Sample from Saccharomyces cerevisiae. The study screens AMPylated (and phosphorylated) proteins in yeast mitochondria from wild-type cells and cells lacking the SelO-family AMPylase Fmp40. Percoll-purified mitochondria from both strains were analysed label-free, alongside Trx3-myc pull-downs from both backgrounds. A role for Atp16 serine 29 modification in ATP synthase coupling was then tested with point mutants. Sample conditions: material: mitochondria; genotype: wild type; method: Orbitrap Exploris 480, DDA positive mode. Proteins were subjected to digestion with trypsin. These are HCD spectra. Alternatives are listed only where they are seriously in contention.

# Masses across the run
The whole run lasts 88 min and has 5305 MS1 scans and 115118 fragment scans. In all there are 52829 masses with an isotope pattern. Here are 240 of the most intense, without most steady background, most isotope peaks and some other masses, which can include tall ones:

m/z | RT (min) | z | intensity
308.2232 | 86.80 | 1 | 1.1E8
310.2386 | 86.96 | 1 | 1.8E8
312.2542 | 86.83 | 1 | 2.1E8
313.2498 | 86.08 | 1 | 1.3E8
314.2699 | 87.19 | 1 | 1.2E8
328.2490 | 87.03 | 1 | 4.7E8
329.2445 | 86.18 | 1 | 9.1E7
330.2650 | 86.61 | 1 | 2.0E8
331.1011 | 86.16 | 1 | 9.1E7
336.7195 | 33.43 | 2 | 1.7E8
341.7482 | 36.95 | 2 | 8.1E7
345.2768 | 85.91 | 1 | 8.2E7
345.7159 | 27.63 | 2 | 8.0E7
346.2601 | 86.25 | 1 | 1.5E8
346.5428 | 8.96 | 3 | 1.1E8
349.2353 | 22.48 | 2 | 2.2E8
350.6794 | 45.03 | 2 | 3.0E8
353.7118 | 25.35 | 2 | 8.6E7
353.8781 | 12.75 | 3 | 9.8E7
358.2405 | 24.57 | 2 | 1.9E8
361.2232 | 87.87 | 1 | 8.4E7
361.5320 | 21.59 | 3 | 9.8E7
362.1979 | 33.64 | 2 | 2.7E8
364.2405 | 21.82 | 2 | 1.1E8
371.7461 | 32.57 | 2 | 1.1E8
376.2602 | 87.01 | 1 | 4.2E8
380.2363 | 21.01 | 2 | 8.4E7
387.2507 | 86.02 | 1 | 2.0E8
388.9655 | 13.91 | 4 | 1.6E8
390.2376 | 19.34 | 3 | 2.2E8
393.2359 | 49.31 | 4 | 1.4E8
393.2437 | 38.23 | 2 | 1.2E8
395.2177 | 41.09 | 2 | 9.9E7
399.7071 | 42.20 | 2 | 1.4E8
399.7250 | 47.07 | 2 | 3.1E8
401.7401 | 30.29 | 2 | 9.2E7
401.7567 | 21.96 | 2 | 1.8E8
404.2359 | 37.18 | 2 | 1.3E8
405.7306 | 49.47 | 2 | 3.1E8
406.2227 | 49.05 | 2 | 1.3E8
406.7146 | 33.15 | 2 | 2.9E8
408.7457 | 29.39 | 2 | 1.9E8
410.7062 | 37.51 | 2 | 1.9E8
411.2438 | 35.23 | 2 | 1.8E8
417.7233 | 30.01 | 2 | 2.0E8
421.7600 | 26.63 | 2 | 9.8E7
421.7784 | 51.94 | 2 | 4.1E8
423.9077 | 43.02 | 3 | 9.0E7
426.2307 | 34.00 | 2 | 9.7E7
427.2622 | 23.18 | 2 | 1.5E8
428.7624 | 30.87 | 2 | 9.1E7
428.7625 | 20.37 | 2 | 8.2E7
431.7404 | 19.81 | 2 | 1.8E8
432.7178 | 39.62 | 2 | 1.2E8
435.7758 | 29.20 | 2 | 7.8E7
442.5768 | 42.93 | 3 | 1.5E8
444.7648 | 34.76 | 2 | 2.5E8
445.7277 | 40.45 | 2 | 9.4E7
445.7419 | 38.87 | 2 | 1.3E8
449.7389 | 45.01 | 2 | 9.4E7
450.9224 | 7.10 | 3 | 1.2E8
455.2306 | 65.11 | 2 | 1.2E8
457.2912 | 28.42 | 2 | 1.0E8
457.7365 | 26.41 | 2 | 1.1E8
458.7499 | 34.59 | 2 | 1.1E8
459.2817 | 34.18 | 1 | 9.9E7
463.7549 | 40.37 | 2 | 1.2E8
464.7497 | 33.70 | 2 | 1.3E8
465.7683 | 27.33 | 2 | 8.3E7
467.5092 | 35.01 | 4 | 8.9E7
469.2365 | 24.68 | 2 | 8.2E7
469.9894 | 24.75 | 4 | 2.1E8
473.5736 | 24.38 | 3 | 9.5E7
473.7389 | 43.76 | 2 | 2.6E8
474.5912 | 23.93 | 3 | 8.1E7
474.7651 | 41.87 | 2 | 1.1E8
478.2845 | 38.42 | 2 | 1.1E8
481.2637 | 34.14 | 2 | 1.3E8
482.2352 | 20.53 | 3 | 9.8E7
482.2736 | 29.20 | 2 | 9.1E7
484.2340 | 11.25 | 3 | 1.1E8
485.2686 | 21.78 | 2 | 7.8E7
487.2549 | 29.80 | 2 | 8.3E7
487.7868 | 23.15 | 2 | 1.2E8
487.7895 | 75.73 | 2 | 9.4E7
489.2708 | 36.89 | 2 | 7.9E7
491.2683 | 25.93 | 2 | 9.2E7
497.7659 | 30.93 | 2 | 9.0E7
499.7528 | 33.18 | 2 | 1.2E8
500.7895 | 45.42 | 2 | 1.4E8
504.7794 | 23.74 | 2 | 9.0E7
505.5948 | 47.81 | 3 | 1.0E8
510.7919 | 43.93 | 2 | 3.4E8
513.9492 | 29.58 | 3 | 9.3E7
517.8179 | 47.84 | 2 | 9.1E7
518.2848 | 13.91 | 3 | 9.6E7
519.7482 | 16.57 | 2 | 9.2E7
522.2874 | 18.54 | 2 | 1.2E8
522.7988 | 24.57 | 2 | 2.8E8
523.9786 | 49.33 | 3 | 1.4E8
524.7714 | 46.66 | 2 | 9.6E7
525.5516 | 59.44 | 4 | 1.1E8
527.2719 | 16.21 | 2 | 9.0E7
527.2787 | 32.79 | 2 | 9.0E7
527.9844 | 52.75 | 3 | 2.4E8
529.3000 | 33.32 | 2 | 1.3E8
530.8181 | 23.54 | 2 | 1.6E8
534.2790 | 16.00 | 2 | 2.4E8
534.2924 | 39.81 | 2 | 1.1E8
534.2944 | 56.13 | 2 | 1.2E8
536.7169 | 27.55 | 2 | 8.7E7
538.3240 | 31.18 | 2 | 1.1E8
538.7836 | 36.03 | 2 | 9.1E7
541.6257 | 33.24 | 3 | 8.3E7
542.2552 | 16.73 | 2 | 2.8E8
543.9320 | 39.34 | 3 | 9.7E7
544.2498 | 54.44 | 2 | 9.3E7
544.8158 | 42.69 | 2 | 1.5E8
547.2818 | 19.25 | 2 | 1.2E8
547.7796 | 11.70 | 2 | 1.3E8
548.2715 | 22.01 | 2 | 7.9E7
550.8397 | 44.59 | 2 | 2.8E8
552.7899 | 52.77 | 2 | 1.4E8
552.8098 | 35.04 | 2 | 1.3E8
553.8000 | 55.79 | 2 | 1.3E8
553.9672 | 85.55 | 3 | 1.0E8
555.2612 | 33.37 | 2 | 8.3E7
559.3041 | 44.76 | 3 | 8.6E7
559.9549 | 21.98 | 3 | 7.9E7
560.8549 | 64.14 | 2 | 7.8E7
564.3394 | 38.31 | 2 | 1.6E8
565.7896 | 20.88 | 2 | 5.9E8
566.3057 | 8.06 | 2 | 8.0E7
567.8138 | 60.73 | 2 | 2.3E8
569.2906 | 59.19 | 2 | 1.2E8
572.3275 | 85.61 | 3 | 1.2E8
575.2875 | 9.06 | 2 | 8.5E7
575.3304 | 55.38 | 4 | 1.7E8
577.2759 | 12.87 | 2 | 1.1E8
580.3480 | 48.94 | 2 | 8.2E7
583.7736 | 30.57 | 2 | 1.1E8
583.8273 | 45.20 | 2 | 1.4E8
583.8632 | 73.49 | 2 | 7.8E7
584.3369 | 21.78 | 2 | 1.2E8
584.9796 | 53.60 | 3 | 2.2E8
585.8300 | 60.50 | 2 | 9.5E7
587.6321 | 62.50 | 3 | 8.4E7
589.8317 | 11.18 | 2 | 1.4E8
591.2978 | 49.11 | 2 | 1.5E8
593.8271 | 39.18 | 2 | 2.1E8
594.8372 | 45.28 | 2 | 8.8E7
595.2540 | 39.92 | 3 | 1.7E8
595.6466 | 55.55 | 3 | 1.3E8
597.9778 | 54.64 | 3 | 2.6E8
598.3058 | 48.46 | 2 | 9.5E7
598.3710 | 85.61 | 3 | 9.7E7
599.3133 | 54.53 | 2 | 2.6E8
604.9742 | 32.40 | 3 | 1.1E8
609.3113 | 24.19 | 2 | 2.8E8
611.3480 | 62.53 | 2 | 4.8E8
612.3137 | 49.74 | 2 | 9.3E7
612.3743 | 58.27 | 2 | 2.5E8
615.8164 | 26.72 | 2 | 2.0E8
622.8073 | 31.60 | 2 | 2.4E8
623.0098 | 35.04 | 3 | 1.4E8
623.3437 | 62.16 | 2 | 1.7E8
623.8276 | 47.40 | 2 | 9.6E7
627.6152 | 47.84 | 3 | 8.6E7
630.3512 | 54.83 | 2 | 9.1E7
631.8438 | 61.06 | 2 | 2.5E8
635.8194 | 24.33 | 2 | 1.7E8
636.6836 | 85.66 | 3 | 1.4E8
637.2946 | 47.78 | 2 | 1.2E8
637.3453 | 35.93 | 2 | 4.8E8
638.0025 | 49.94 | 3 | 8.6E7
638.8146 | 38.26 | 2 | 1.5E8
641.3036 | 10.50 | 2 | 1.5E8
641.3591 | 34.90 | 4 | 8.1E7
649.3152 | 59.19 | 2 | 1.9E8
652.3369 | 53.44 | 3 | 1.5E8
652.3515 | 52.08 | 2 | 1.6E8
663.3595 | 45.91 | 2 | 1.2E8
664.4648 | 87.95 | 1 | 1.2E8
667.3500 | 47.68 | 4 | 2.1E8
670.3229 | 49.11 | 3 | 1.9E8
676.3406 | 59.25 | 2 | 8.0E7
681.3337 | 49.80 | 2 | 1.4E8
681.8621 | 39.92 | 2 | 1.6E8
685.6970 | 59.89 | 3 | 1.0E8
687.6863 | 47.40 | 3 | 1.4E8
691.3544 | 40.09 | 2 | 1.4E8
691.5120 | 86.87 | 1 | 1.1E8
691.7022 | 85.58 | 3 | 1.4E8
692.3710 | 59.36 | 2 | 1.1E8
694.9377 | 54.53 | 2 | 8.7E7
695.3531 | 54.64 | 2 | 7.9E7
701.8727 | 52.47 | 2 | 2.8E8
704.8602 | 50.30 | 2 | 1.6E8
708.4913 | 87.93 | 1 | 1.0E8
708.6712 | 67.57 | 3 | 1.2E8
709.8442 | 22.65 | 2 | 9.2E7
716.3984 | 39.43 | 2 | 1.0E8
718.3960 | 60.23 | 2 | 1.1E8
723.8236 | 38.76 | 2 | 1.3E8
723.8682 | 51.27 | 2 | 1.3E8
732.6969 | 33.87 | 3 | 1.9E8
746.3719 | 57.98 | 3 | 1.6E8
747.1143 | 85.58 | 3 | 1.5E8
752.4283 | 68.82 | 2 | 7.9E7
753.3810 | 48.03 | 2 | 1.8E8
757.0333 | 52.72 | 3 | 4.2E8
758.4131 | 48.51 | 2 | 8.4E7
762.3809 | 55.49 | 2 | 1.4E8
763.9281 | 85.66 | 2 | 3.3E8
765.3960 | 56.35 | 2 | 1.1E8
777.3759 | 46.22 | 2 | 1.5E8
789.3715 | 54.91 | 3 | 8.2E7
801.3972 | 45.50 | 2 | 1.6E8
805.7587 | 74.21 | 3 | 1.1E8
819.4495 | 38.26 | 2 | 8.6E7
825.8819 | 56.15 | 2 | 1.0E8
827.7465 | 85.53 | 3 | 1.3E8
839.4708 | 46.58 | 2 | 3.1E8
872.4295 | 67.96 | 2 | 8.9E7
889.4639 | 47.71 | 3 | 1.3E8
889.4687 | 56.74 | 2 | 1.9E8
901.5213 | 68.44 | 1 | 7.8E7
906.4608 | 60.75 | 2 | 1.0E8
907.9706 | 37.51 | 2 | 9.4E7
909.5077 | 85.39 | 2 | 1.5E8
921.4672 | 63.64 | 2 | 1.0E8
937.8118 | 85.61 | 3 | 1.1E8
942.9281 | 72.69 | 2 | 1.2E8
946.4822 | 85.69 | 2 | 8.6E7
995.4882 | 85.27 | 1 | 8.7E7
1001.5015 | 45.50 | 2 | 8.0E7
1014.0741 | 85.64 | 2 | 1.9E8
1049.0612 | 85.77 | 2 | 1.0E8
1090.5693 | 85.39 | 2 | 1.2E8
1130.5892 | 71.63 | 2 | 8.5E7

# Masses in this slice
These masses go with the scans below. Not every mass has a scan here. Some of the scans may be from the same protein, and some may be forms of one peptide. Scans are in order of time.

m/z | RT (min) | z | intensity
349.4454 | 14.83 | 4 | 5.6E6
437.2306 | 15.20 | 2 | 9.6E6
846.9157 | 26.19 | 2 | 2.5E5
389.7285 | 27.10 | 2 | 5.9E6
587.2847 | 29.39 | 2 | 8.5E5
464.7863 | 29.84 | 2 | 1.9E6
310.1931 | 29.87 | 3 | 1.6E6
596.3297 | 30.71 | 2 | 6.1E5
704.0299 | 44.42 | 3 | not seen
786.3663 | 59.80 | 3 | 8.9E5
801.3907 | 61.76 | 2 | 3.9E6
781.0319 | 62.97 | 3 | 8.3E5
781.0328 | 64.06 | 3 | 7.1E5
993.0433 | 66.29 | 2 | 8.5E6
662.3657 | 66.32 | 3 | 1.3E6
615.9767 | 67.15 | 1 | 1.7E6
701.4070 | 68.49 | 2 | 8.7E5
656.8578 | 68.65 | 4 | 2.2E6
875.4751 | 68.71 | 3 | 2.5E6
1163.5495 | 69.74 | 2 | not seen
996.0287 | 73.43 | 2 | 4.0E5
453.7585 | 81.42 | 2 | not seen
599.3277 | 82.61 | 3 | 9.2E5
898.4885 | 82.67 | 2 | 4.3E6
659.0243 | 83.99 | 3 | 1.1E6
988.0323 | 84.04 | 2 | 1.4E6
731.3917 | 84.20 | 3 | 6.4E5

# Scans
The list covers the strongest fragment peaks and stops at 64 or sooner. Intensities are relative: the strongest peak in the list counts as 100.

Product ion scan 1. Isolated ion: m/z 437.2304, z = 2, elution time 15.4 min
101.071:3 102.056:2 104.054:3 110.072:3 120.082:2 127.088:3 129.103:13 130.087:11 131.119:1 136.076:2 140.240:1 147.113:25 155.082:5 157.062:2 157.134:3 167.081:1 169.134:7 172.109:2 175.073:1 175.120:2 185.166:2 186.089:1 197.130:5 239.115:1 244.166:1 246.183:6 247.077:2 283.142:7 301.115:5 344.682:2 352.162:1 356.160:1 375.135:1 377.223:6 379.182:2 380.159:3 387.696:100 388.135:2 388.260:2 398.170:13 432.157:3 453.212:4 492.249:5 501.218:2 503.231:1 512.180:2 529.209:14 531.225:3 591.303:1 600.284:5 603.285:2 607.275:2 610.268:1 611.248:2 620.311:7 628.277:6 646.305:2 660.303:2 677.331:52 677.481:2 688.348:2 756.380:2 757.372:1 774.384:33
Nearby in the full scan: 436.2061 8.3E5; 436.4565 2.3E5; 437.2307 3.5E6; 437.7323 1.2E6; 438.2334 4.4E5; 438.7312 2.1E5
Top hit: VPGQDMVK (confidence 0.99)
Protein: Probable electron transfer flavoprotein-ubiquinone oxidoreductase, mitochondrial (CIR2, Q08822)
Annotation:
101.07  immonium Q
104.05  immonium M
127.09  internal PG-CO
129.10  y1-H2O
130.09  y1-NH3
147.11  y1
155.08  internal PG
169.13  a2
186.09  internal GQ
197.13  b2
246.18  y2
247.08  internal DM
283.14  internal PGQ
301.12  internal GQD
375.14  internal QDM
377.22  y3
379.18  y7-NH3 2+
387.70  y7 2+
398.17  internal PGQD
432.16  internal GQDM
492.25  y4
529.21  internal PGQDM
600.28  a6
603.29  y5-NH3
610.27  b6-H2O
611.25  b6-NH3
620.31  y5
628.28  b6
660.30  y6-NH3
677.33  y6
756.38  y7-H2O
774.38  y7

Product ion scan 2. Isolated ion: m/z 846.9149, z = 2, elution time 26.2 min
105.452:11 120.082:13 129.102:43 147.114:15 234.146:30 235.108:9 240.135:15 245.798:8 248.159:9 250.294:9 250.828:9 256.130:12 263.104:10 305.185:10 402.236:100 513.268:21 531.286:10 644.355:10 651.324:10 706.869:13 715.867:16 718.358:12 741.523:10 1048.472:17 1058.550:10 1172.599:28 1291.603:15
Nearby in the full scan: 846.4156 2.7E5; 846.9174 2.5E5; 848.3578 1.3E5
Top hit: FDEKNDGEILEPASK with an M+1 precursor (confidence 0.99)
Protein: Probable electron transfer flavoprotein-ubiquinone oxidoreductase, mitochondrial (CIR2, Q08822)
Annotation:
120.08  immonium F
129.10  y1-H2O
147.11  y1
234.15  y2
235.11  a2
256.13  internal PAS
263.10  b2
305.19  y3
402.24  y4
513.27  y5-H2O
531.29  y5
644.36  y6
706.87  y13-NH3 2+
1048.47  b9
1058.55  y10
1172.60  y11

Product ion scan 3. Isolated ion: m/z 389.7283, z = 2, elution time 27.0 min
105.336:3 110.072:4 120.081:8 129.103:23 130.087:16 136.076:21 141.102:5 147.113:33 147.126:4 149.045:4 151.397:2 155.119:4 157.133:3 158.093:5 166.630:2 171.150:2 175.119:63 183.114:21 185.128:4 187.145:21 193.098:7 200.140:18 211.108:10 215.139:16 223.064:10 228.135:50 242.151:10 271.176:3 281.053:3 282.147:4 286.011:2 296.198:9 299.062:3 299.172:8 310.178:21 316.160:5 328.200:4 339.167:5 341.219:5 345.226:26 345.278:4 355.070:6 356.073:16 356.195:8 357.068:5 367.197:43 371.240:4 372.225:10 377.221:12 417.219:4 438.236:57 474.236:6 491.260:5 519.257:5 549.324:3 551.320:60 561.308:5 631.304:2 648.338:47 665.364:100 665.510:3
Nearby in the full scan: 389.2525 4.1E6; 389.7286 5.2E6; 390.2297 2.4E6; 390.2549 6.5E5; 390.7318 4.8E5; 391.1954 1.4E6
Top hit: INLAGYK (confidence 0.99)
Protein: Cytochrome b-c1 complex subunit 7, mitochondrial (QCR7, P00128)
Annotation:
129.10  y1-H2O
130.09  y1-NH3
136.08  immonium Y
147.11  y1
157.13  internal LA-CO
185.13  internal LA
200.14  a2
211.11  b2-NH3
228.14  b2
242.15  internal LAG
299.17  internal NLA
310.18  y2
341.22  b3
356.20  internal NLAG
367.20  y3
438.24  y4
551.32  y5
648.34  y6-NH3
665.36  y6

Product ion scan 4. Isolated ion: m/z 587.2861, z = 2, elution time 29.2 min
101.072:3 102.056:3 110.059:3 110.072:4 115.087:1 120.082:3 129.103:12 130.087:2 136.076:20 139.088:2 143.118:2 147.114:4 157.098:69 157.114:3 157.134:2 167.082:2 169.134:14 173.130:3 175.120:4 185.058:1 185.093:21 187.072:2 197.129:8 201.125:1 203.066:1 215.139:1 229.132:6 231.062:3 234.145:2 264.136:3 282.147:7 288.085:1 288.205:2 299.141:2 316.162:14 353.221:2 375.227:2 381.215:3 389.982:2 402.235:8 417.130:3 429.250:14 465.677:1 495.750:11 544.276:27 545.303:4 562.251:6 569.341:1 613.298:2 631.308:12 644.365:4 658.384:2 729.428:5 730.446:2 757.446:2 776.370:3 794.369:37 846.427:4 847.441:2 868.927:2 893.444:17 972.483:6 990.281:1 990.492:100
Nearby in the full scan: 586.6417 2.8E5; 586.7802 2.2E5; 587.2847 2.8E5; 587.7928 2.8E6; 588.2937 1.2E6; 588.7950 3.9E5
Top hit: N[Deamidated]DGEILEPASK (confidence 0.85)
Protein: Probable electron transfer flavoprotein-ubiquinone oxidoreductase, mitochondrial (CIR2, Q08822)
Annotation:
102.06  immonium E
129.10  y1-H2O
130.09  y1-NH3
147.11  y1
203.07  a2
231.06  b2
234.15  y2
288.09  b3
402.24  y4
417.13  b4
644.37  y6
757.45  y7

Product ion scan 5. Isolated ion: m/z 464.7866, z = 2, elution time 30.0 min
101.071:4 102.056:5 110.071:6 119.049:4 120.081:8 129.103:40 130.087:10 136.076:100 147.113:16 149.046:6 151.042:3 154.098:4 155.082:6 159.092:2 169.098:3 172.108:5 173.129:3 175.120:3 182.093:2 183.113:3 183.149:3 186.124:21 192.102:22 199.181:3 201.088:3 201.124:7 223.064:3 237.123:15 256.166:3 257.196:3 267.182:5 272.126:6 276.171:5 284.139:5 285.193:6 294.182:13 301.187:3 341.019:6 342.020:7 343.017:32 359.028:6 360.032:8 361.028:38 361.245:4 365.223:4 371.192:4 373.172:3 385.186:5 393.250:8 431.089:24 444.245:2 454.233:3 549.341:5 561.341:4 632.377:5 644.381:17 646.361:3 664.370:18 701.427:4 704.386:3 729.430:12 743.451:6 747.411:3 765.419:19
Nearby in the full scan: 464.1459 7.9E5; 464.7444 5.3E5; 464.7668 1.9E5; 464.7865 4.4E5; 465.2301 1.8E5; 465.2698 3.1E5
Top hit: GKVPWTLK (confidence 0.98)
Protein: Probable electron transfer flavoprotein-ubiquinone oxidoreductase, mitochondrial (CIR2, Q08822)
Annotation:
129.10  y1-H2O
130.09  y1-NH3
147.11  y1
159.09  immonium W
169.10  b2-NH3
183.11  b4-NH3 2+
186.12  b2
257.20  a3
267.18  b3-H2O
285.19  b3
361.25  y3
365.22  b4-NH3
644.38  y5
743.45  y6

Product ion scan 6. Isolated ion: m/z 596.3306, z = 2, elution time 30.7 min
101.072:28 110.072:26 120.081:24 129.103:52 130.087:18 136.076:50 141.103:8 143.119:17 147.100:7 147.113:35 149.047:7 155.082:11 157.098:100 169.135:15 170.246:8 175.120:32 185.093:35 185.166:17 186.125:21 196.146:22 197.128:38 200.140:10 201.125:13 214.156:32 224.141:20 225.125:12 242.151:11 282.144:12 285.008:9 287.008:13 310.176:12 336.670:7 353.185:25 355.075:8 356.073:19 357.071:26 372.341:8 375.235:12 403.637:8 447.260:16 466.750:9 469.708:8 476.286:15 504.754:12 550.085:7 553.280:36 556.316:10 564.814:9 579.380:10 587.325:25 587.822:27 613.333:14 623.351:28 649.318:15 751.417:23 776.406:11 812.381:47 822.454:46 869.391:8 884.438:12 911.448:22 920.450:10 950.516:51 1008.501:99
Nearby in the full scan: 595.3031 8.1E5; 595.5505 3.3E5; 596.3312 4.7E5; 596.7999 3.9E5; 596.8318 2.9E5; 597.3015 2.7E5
Top hit: QLQAQFTTVR (confidence 0.99)
Protein: Peroxisomal membrane protein PMP27 (PEX11, Q12462)
Annotation:
101.07  a1
120.08  immonium F
175.12  y1
214.16  a2
224.14  b2-H2O
225.13  b2-NH3
242.15  b2
353.19  b3-NH3
375.24  y3
466.75  y8-H2O 2+
476.29  y4
587.33  precursor-H2O 2+
587.82  precursor-NH3 2+
623.35  y5
751.42  y6
822.45  y7
950.52  y8

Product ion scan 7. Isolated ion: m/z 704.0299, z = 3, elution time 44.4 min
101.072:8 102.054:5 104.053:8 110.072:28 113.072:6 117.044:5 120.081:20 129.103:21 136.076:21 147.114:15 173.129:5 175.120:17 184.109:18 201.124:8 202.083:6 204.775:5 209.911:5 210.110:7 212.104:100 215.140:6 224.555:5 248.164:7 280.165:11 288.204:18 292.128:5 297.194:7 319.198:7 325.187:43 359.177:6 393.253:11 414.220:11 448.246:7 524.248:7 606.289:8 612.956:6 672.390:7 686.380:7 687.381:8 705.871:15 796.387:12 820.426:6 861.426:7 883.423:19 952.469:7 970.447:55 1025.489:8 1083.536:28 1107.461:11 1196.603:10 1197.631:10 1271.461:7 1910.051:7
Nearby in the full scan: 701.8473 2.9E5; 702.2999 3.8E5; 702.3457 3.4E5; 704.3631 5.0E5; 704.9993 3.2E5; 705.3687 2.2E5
Top hit: no peptide assigned

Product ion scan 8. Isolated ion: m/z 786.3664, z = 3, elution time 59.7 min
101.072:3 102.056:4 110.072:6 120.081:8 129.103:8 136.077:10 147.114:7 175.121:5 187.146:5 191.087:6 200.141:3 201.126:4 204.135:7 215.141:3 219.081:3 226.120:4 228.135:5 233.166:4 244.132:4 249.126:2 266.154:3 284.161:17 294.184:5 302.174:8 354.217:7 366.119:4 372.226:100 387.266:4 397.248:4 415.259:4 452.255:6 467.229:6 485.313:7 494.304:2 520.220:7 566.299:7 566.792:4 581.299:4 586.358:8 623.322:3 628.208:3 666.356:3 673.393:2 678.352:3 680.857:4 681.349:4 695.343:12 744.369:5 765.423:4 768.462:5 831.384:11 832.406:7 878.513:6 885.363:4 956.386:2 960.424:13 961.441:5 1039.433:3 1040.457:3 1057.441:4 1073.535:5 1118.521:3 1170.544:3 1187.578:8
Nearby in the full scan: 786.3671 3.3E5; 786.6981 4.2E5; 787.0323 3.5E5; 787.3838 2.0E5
Top hit: M[Oxidation]AM[Oxidation]FDKEATINLESYESAFK (confidence 0.99)
Protein: Probable electron transfer flavoprotein-ubiquinone oxidoreductase, mitochondrial (CIR2, Q08822)
Annotation:
102.06  immonium E
120.08  immonium F
129.10  y1-H2O
136.08  immonium Y
147.11  y1
191.09  a2
219.08  b2
294.18  y2
366.12  b3
452.26  y4
520.22  b9-H2O 2+
581.30  y5
628.21  b5
744.37  y6
831.38  y7
885.36  b7
956.39  b8
960.42  y8
1039.43  b9-H2O
1057.44  b9
1073.54  y9
1170.54  y10-NH3
1187.58  y10

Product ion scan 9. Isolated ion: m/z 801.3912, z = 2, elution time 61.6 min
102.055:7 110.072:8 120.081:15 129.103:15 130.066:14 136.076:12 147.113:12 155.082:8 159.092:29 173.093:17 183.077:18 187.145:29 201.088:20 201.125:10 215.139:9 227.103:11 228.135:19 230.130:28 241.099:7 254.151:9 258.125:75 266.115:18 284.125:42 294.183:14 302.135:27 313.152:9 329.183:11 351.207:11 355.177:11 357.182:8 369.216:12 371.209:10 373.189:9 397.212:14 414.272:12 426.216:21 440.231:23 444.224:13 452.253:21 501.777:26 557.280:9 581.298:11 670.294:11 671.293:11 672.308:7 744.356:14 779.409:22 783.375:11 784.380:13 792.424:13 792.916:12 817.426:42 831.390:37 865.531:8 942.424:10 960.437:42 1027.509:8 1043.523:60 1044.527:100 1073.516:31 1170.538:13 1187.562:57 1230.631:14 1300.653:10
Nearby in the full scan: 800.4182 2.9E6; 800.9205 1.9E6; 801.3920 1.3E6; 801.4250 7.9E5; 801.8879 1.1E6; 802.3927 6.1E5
Relative to scan 8, the neutral mass is about 755.31 Da lighter. Recurring here: scan 8's y2, y4, y5, y6, y7, y8, y9 and y10. Shifted by that mass: scan 8's b9 to 302.14 (b3 here).
Top hit: EATINLESYESAFK (confidence 0.99)
Protein: Probable electron transfer flavoprotein-ubiquinone oxidoreductase, mitochondrial (CIR2, Q08822)
Annotation:
102.06  a1
120.08  immonium F
129.10  y1-H2O
136.08  immonium Y
147.11  y1
173.09  a2
183.08  b2-H2O
201.09  b2
284.13  b3-H2O
294.18  y2
302.14  b3
329.18  internal TIN
397.21  b4-H2O
452.25  y4
581.30  y5
744.36  y6
831.39  y7
942.42  y8-H2O
960.44  y8
1073.52  y9
1170.54  y10-NH3
1187.56  y10
1300.65  y11

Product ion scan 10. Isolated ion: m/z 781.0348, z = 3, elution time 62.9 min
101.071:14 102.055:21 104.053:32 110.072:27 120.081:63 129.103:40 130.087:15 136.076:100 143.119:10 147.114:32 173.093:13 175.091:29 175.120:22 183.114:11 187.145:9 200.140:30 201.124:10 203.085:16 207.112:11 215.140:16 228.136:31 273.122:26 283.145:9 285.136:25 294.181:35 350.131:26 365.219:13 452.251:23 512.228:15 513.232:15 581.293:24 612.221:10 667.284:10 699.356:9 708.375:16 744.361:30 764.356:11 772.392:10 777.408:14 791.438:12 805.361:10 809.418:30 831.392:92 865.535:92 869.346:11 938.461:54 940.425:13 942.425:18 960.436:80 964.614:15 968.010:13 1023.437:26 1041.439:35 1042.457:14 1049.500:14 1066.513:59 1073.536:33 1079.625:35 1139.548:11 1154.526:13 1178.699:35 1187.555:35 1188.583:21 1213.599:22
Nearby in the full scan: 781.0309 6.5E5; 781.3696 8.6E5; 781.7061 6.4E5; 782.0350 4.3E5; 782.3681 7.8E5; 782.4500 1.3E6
Against scan 8, this peptide measures about 15.99 Da lighter. The peaks in common include scan 8's y2, y4, y5, y6, y7, y8, y9 and y10. Shifted by that mass: scan 8's b2 to 203.09, b5 to 612.22, b9 to 1041.44.
Top hit: MAM[Oxidation]FDKEATINLESYESAFK (confidence 0.95)
Protein: Probable electron transfer flavoprotein-ubiquinone oxidoreductase, mitochondrial (CIR2, Q08822)
Annotation:
102.06  immonium E
104.05  immonium M
120.08  immonium F
129.10  y1-H2O
130.09  y1-NH3
136.08  immonium Y
147.11  y1
173.09  internal AT
175.09  a2
183.11  y3 2+
187.15  internal TI-CO
200.14  internal IN-CO
203.09  b2
215.14  internal TI
228.14  internal IN
294.18  y2
365.22  y3
452.25  y4
581.29  y5
612.22  b5
744.36  y6
805.36  b7-CH4SO
831.39  y7
869.35  b7
942.43  y8-H2O
960.44  y8
1023.44  b9-H2O
1041.44  b9
1073.54  y9
1154.53  b10
1187.56  y10

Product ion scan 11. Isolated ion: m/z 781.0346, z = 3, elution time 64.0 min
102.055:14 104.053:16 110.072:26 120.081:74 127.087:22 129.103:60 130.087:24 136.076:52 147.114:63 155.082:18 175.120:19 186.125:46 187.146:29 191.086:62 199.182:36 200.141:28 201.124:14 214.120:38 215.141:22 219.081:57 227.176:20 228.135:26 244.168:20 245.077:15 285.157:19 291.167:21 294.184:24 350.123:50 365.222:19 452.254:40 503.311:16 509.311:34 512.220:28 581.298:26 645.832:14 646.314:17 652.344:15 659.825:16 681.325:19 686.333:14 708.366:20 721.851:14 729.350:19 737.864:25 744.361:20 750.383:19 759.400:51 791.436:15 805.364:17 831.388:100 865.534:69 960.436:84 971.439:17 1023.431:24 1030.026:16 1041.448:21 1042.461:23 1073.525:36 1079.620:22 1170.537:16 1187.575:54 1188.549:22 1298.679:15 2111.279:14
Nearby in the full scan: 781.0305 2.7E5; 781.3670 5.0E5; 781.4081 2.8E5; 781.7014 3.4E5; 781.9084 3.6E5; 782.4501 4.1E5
Same precursor as scan 10. A modification may sit on another residue here, which would move the fragments between the two sites. Shared peaks include scan 10's y3, y4, y5, y6, y7, y8, y9 and y10.
Top hit: M[Oxidation]AMFDKEATINLESYESAFK (confidence 0.95)
Protein: Probable electron transfer flavoprotein-ubiquinone oxidoreductase, mitochondrial (CIR2, Q08822)
Annotation:
102.06  immonium E
104.05  immonium M
120.08  immonium F
129.10  y1-H2O
130.09  y1-NH3
136.08  immonium Y
147.11  y1
155.08  b2-CH4SO
187.15  internal TI-CO
191.09  a2
200.14  internal IN-CO
215.14  internal TI
219.08  b2
228.14  internal IN
294.18  y2
350.12  b3
365.22  y3
452.25  y4
512.22  b9-H2O 2+
581.30  y5
744.36  y6
805.36  b7-CH4SO
831.39  y7
960.44  y8
1023.43  b9-H2O
1041.45  b9
1042.46  b9 isotope
1073.53  y9
1170.54  y10-NH3
1187.58  y10

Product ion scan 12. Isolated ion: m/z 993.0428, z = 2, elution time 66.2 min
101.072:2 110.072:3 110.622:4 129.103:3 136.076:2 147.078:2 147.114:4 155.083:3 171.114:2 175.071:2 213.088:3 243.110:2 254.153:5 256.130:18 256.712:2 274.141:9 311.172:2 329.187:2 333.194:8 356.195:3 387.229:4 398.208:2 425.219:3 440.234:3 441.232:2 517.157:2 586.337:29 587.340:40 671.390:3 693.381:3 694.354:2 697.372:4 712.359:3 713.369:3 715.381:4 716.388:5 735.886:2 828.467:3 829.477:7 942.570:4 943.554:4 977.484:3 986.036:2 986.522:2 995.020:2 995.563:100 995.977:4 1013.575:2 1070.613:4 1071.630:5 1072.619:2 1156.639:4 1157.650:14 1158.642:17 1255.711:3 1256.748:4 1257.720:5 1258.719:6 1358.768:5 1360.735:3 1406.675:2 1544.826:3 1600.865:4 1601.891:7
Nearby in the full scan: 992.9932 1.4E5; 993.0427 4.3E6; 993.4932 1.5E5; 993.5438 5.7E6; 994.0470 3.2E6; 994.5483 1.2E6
Top hit: SSVLGGQTVSGAILEPGVWK (confidence 0.99)
Protein: Probable electron transfer flavoprotein-ubiquinone oxidoreductase, mitochondrial (CIR2, Q08822)
Annotation:
101.07  immonium Q
129.10  y1-H2O
147.08  a2
147.11  y1
155.08  internal PG
171.11  internal LG
175.07  b2
243.11  internal GGQ
254.15  internal PGV
256.13  b3-H2O
274.14  b3
333.19  y2
356.20  internal LGGQ
387.23  b4
440.23  internal PGVW
586.34  y5
697.37  y6-H2O
715.38  y6
828.47  y7
995.56  y9-NH3
1156.64  y11
1255.71  y12

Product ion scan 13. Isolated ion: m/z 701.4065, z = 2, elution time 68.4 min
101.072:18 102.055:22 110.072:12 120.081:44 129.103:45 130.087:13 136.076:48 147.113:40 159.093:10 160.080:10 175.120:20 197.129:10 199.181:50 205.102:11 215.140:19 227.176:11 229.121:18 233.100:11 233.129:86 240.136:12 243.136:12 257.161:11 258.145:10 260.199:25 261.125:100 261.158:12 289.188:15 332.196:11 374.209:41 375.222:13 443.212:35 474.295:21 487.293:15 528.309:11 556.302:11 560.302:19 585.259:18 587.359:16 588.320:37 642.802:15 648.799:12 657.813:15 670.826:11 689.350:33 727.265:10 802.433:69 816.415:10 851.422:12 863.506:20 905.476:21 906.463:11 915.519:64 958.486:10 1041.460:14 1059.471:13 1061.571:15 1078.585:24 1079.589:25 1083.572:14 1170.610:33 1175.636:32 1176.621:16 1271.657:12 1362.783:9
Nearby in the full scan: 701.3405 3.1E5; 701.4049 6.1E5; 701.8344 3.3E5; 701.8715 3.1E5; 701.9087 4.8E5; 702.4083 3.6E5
Top hit: LLPYILEAEAAAK (confidence 0.99)
Protein: Cytochrome b-c1 complex subunit 7, mitochondrial (QCR7, P00128)
Annotation:
102.06  immonium E
129.10  y1-H2O
130.09  y1-NH3
136.08  immonium Y
147.11  y1
199.18  a2
227.18  b2
289.19  y3
374.21  internal LPY
443.21  internal LEAE
487.29  b4
560.30  y6
588.32  y11 2+
689.35  y7
802.43  y8
915.52  y9
1078.59  y10
1079.59  y10 isotope
1175.64  y11

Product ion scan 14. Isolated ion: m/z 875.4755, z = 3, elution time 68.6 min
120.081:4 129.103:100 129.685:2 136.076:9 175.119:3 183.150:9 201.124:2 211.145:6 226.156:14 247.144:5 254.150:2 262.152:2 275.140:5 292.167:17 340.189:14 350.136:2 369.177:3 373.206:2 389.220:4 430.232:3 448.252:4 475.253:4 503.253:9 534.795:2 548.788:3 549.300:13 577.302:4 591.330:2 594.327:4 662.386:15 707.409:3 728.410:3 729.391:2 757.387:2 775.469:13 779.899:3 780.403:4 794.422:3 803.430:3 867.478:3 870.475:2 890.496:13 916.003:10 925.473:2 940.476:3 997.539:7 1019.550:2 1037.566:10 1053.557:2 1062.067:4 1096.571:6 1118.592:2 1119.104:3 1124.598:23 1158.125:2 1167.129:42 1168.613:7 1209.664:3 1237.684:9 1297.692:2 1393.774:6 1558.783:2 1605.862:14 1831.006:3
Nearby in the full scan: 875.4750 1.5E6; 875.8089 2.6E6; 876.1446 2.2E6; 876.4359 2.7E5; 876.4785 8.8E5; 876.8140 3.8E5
Top hit: YKPIEYPKPDGVISFDILTSVSR (confidence 0.99)
Protein: Probable electron transfer flavoprotein-ubiquinone oxidoreductase, mitochondrial (CIR2, Q08822)
Annotation:
120.08  immonium F
136.08  immonium Y
175.12  y1
183.15  internal PI-CO
201.12  internal IS
211.15  internal PI
226.16  internal KP
262.15  y2
275.14  b2-NH3
292.17  b2
340.19  internal PIE
350.14  internal SFD
369.18  internal PDGV
389.22  b3
448.25  y4
503.25  internal PIEY
549.30  y5
594.33  internal PKPDGV
662.39  y6
775.47  y7
803.43  y15 2+
867.48  y16 2+
890.50  y8
916.00  y17 2+
925.47  b16 2+
997.54  y18 2+
1019.55  b8
1037.57  y9
1062.07  y19 2+
1118.59  y20 2+
1124.60  y10
1158.13  y21-H2O 2+
1167.13  y21 2+
1237.68  y11
1393.77  y13
1605.86  y15
1831.01  y17

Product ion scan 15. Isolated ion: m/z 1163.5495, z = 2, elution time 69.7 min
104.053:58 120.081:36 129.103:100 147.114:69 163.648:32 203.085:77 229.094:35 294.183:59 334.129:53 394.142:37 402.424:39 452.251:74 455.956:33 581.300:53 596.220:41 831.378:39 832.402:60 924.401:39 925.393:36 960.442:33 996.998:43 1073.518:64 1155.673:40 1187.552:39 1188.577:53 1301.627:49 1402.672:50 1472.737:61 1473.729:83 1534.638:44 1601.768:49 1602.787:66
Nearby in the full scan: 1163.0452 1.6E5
Top hit: MAMFDKEATINLESYESAFK with an M+1 precursor (confidence 0.99)
Protein: Probable electron transfer flavoprotein-ubiquinone oxidoreductase, mitochondrial (CIR2, Q08822)
Annotation:
104.05  immonium M
120.08  immonium F
129.10  y1-H2O
147.11  y1
203.09  b2
294.18  y2
334.13  b3
394.14  internal MFD
452.25  y4
581.30  y5
596.22  b5
831.38  y7
924.40  b8
960.44  y8
1073.52  y9
1187.55  y10
1472.74  y13
1473.73  y13 isotope
1601.77  y14

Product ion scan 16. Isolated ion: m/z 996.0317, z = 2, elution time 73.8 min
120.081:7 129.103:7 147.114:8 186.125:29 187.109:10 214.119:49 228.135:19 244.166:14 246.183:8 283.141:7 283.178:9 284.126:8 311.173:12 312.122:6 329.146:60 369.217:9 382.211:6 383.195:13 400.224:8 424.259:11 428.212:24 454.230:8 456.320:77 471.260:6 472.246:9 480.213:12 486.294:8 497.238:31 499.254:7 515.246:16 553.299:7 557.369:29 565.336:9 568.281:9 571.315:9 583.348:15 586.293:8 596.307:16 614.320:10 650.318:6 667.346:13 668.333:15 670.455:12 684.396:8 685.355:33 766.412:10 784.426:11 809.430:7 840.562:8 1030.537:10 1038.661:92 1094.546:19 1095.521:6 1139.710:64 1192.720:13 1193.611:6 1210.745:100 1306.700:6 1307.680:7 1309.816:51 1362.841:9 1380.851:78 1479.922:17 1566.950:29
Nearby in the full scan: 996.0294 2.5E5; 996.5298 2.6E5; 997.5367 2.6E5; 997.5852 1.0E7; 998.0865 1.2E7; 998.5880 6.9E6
Top hit: LNFPGGVLVGASAGFM[Oxidation]NVPK (confidence 0.90)
Protein: Probable electron transfer flavoprotein-ubiquinone oxidoreductase, mitochondrial (CIR2, Q08822)
Annotation:
120.08  immonium F
129.10  y1-H2O
147.11  y1
228.14  b2
244.17  y2
472.25  b4
568.28  b6-H2O
586.29  b6
667.35  b7-H2O
668.33  b7-NH3
685.36  b7
1030.54  y11-CH4SO
1094.55  y11
1193.61  y12
1306.70  y13

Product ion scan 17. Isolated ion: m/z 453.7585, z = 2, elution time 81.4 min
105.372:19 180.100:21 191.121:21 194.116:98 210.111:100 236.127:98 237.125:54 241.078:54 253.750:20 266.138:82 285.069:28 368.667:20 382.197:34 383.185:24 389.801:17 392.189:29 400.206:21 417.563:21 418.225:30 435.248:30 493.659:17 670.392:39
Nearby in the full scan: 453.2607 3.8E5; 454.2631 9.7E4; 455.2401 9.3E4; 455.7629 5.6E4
Top hit: not identified

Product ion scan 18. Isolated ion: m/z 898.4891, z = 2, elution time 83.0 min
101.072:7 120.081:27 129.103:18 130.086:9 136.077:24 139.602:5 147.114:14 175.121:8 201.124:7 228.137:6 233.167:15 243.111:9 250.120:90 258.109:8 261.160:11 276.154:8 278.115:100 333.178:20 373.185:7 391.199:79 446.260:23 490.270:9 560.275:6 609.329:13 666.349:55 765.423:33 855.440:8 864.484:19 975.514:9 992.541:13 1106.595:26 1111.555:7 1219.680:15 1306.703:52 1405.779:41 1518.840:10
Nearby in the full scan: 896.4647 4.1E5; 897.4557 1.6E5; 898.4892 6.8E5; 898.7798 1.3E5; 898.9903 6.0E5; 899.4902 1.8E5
Top hit: NYIVSLNQVVGYLGEK (confidence 0.99)
Protein: Probable electron transfer flavoprotein-ubiquinone oxidoreductase, mitochondrial (CIR2, Q08822)
Annotation:
101.07  immonium Q
129.10  y1-H2O
130.09  y1-NH3
136.08  immonium Y
147.11  y1
201.12  internal SL
228.14  internal LN
243.11  internal NQ
250.12  a2
276.15  y2
278.12  b2
333.18  y3
373.19  b3-H2O
391.20  b3
446.26  y4
490.27  b4
560.28  b5-NH3
609.33  y5
666.35  y6
765.42  y7
864.48  y8
975.51  y9-NH3
992.54  y9
1106.60  y10
1219.68  y11
1306.70  y12
1405.78  y13
1518.84  y14

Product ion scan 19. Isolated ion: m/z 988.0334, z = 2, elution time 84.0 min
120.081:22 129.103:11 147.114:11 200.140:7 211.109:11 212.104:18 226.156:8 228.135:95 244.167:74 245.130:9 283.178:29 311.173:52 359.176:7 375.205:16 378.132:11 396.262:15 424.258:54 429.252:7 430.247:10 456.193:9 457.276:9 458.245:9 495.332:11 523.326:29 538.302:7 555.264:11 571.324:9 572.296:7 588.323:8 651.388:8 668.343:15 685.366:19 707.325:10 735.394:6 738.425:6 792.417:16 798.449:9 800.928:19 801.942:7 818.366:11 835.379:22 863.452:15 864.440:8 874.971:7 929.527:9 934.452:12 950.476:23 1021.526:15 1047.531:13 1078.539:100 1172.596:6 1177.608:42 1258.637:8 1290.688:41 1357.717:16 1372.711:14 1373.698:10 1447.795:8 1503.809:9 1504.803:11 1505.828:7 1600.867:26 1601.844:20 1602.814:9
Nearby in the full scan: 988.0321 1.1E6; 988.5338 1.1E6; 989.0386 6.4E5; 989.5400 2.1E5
Against scan 16, the neutral mass is about 16.00 Da lighter. Shared peaks include that scan's b2, b7, y1 and y2. Moved by the same mass: that scan's y11 to 1078.54, y12 to 1177.61, y13 to 1290.69.
Top hit: LNFPGGVLVGASAGFMNVPK (confidence 0.99)
Protein: Probable electron transfer flavoprotein-ubiquinone oxidoreductase, mitochondrial (CIR2, Q08822)
Annotation:
120.08  immonium F
129.10  y1-H2O
147.11  y1
200.14  a2
211.11  b2-NH3
212.10  internal PGG
226.16  y2-H2O
228.14  b2
244.17  y2
245.13  internal FP
311.17  internal NVP
359.18  internal NFP
375.21  b3
424.26  internal PGGVL
457.28  y4
523.33  internal PGGVLV
588.32  y5
668.34  b7-NH3
685.37  b7
735.39  y6
792.42  y7
798.45  b8
800.93  y17 2+
863.45  y8
950.48  y9
1021.53  y10
1078.54  y11
1177.61  y12
1290.69  y13
1372.71  y14-NH3
1503.81  y16
1504.80  y16 isotope
1600.87  y17

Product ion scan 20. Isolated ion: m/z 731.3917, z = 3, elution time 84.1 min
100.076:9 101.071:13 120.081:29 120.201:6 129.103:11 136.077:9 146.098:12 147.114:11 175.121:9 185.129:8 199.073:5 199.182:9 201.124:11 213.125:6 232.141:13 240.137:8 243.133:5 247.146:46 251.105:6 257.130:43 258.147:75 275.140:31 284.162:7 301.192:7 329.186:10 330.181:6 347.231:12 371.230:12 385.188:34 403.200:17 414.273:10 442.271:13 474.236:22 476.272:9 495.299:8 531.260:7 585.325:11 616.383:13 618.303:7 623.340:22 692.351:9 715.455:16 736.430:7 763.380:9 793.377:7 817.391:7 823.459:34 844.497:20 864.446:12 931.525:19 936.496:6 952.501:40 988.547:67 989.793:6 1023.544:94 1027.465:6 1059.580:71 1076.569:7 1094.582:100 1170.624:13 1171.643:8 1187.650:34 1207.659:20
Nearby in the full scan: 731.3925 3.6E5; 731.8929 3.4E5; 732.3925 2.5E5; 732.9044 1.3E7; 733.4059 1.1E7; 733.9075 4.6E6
Top hit: GTHTAMKSGLLAAESIFESIK with an M+1 precursor (confidence 0.99)
Protein: Probable electron transfer flavoprotein-ubiquinone oxidoreductase, mitochondrial (CIR2, Q08822)
Annotation:
120.08  immonium F
129.10  y1-H2O
147.11  y1
240.14  internal SGL-H2O
258.15  internal SGL
347.23  y3
371.23  internal SGLL
476.27  y4
623.34  y5
736.43  y6
823.46  y7
952.50  y8
1023.54  y9
1076.57  y10-H2O
1094.58  y10
1207.66  y11

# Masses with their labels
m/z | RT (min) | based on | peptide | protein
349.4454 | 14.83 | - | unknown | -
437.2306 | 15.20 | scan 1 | VPGQDMVK | CIR2
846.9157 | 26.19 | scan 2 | FDEKNDGEILEPASK with an M+1 precursor | CIR2
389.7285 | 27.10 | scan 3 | INLAGYK | QCR7
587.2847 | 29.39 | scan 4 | N[Deamidated]DGEILEPASK | CIR2
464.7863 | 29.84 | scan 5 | GKVPWTLK | CIR2
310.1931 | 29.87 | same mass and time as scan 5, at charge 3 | GKVPWTLK | CIR2
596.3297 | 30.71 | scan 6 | QLQAQFTTVR | PEX11
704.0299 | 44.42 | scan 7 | unknown | -
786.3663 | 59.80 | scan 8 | M[Oxidation]AM[Oxidation]FDKEATINLESYESAFK | CIR2
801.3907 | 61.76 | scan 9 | EATINLESYESAFK | CIR2
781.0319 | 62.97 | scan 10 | MAM[Oxidation]FDKEATINLESYESAFK | CIR2
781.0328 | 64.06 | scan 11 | M[Oxidation]AMFDKEATINLESYESAFK | CIR2
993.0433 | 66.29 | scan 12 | SSVLGGQTVSGAILEPGVWK | CIR2
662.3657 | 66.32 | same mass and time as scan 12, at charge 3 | SSVLGGQTVSGAILEPGVWK | CIR2
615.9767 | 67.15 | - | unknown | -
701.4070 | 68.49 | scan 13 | LLPYILEAEAAAK | QCR7
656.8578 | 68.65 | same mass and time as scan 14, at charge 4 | YKPIEYPKPDGVISFDILTSVSR | CIR2
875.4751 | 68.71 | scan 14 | YKPIEYPKPDGVISFDILTSVSR | CIR2
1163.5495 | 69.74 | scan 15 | MAMFDKEATINLESYESAFK with an M+1 precursor | CIR2
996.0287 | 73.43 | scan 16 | LNFPGGVLVGASAGFM[Oxidation]NVPK | CIR2
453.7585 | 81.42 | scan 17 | unknown | -
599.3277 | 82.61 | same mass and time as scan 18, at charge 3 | NYIVSLNQVVGYLGEK | CIR2
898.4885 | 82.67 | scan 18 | NYIVSLNQVVGYLGEK | CIR2
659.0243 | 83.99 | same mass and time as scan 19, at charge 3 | LNFPGGVLVGASAGFMNVPK | CIR2
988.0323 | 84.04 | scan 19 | LNFPGGVLVGASAGFMNVPK | CIR2
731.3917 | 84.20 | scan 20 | GTHTAMKSGLLAAESIFESIK with an M+1 precursor | CIR2

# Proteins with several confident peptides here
- Scans 1, 2, 4, 5, 8, 9, 10, 11, 12, 14, 15, 16, 18, 19 and 20: 11 peptides of Probable electron transfer flavoprotein-ubiquinone oxidoreductase, mitochondrial (CIR2, Q08822). These scans cover residues 101-120, 170-185, 374-393, 396-416, 431-450, 490-535 and 550-557 of its 631 residues.
- Scans 3 and 13: 2 peptides of Cytochrome b-c1 complex subunit 7, mitochondrial (QCR7, P00128). These scans cover residues 33-39 and 103-115 of its 127 residues.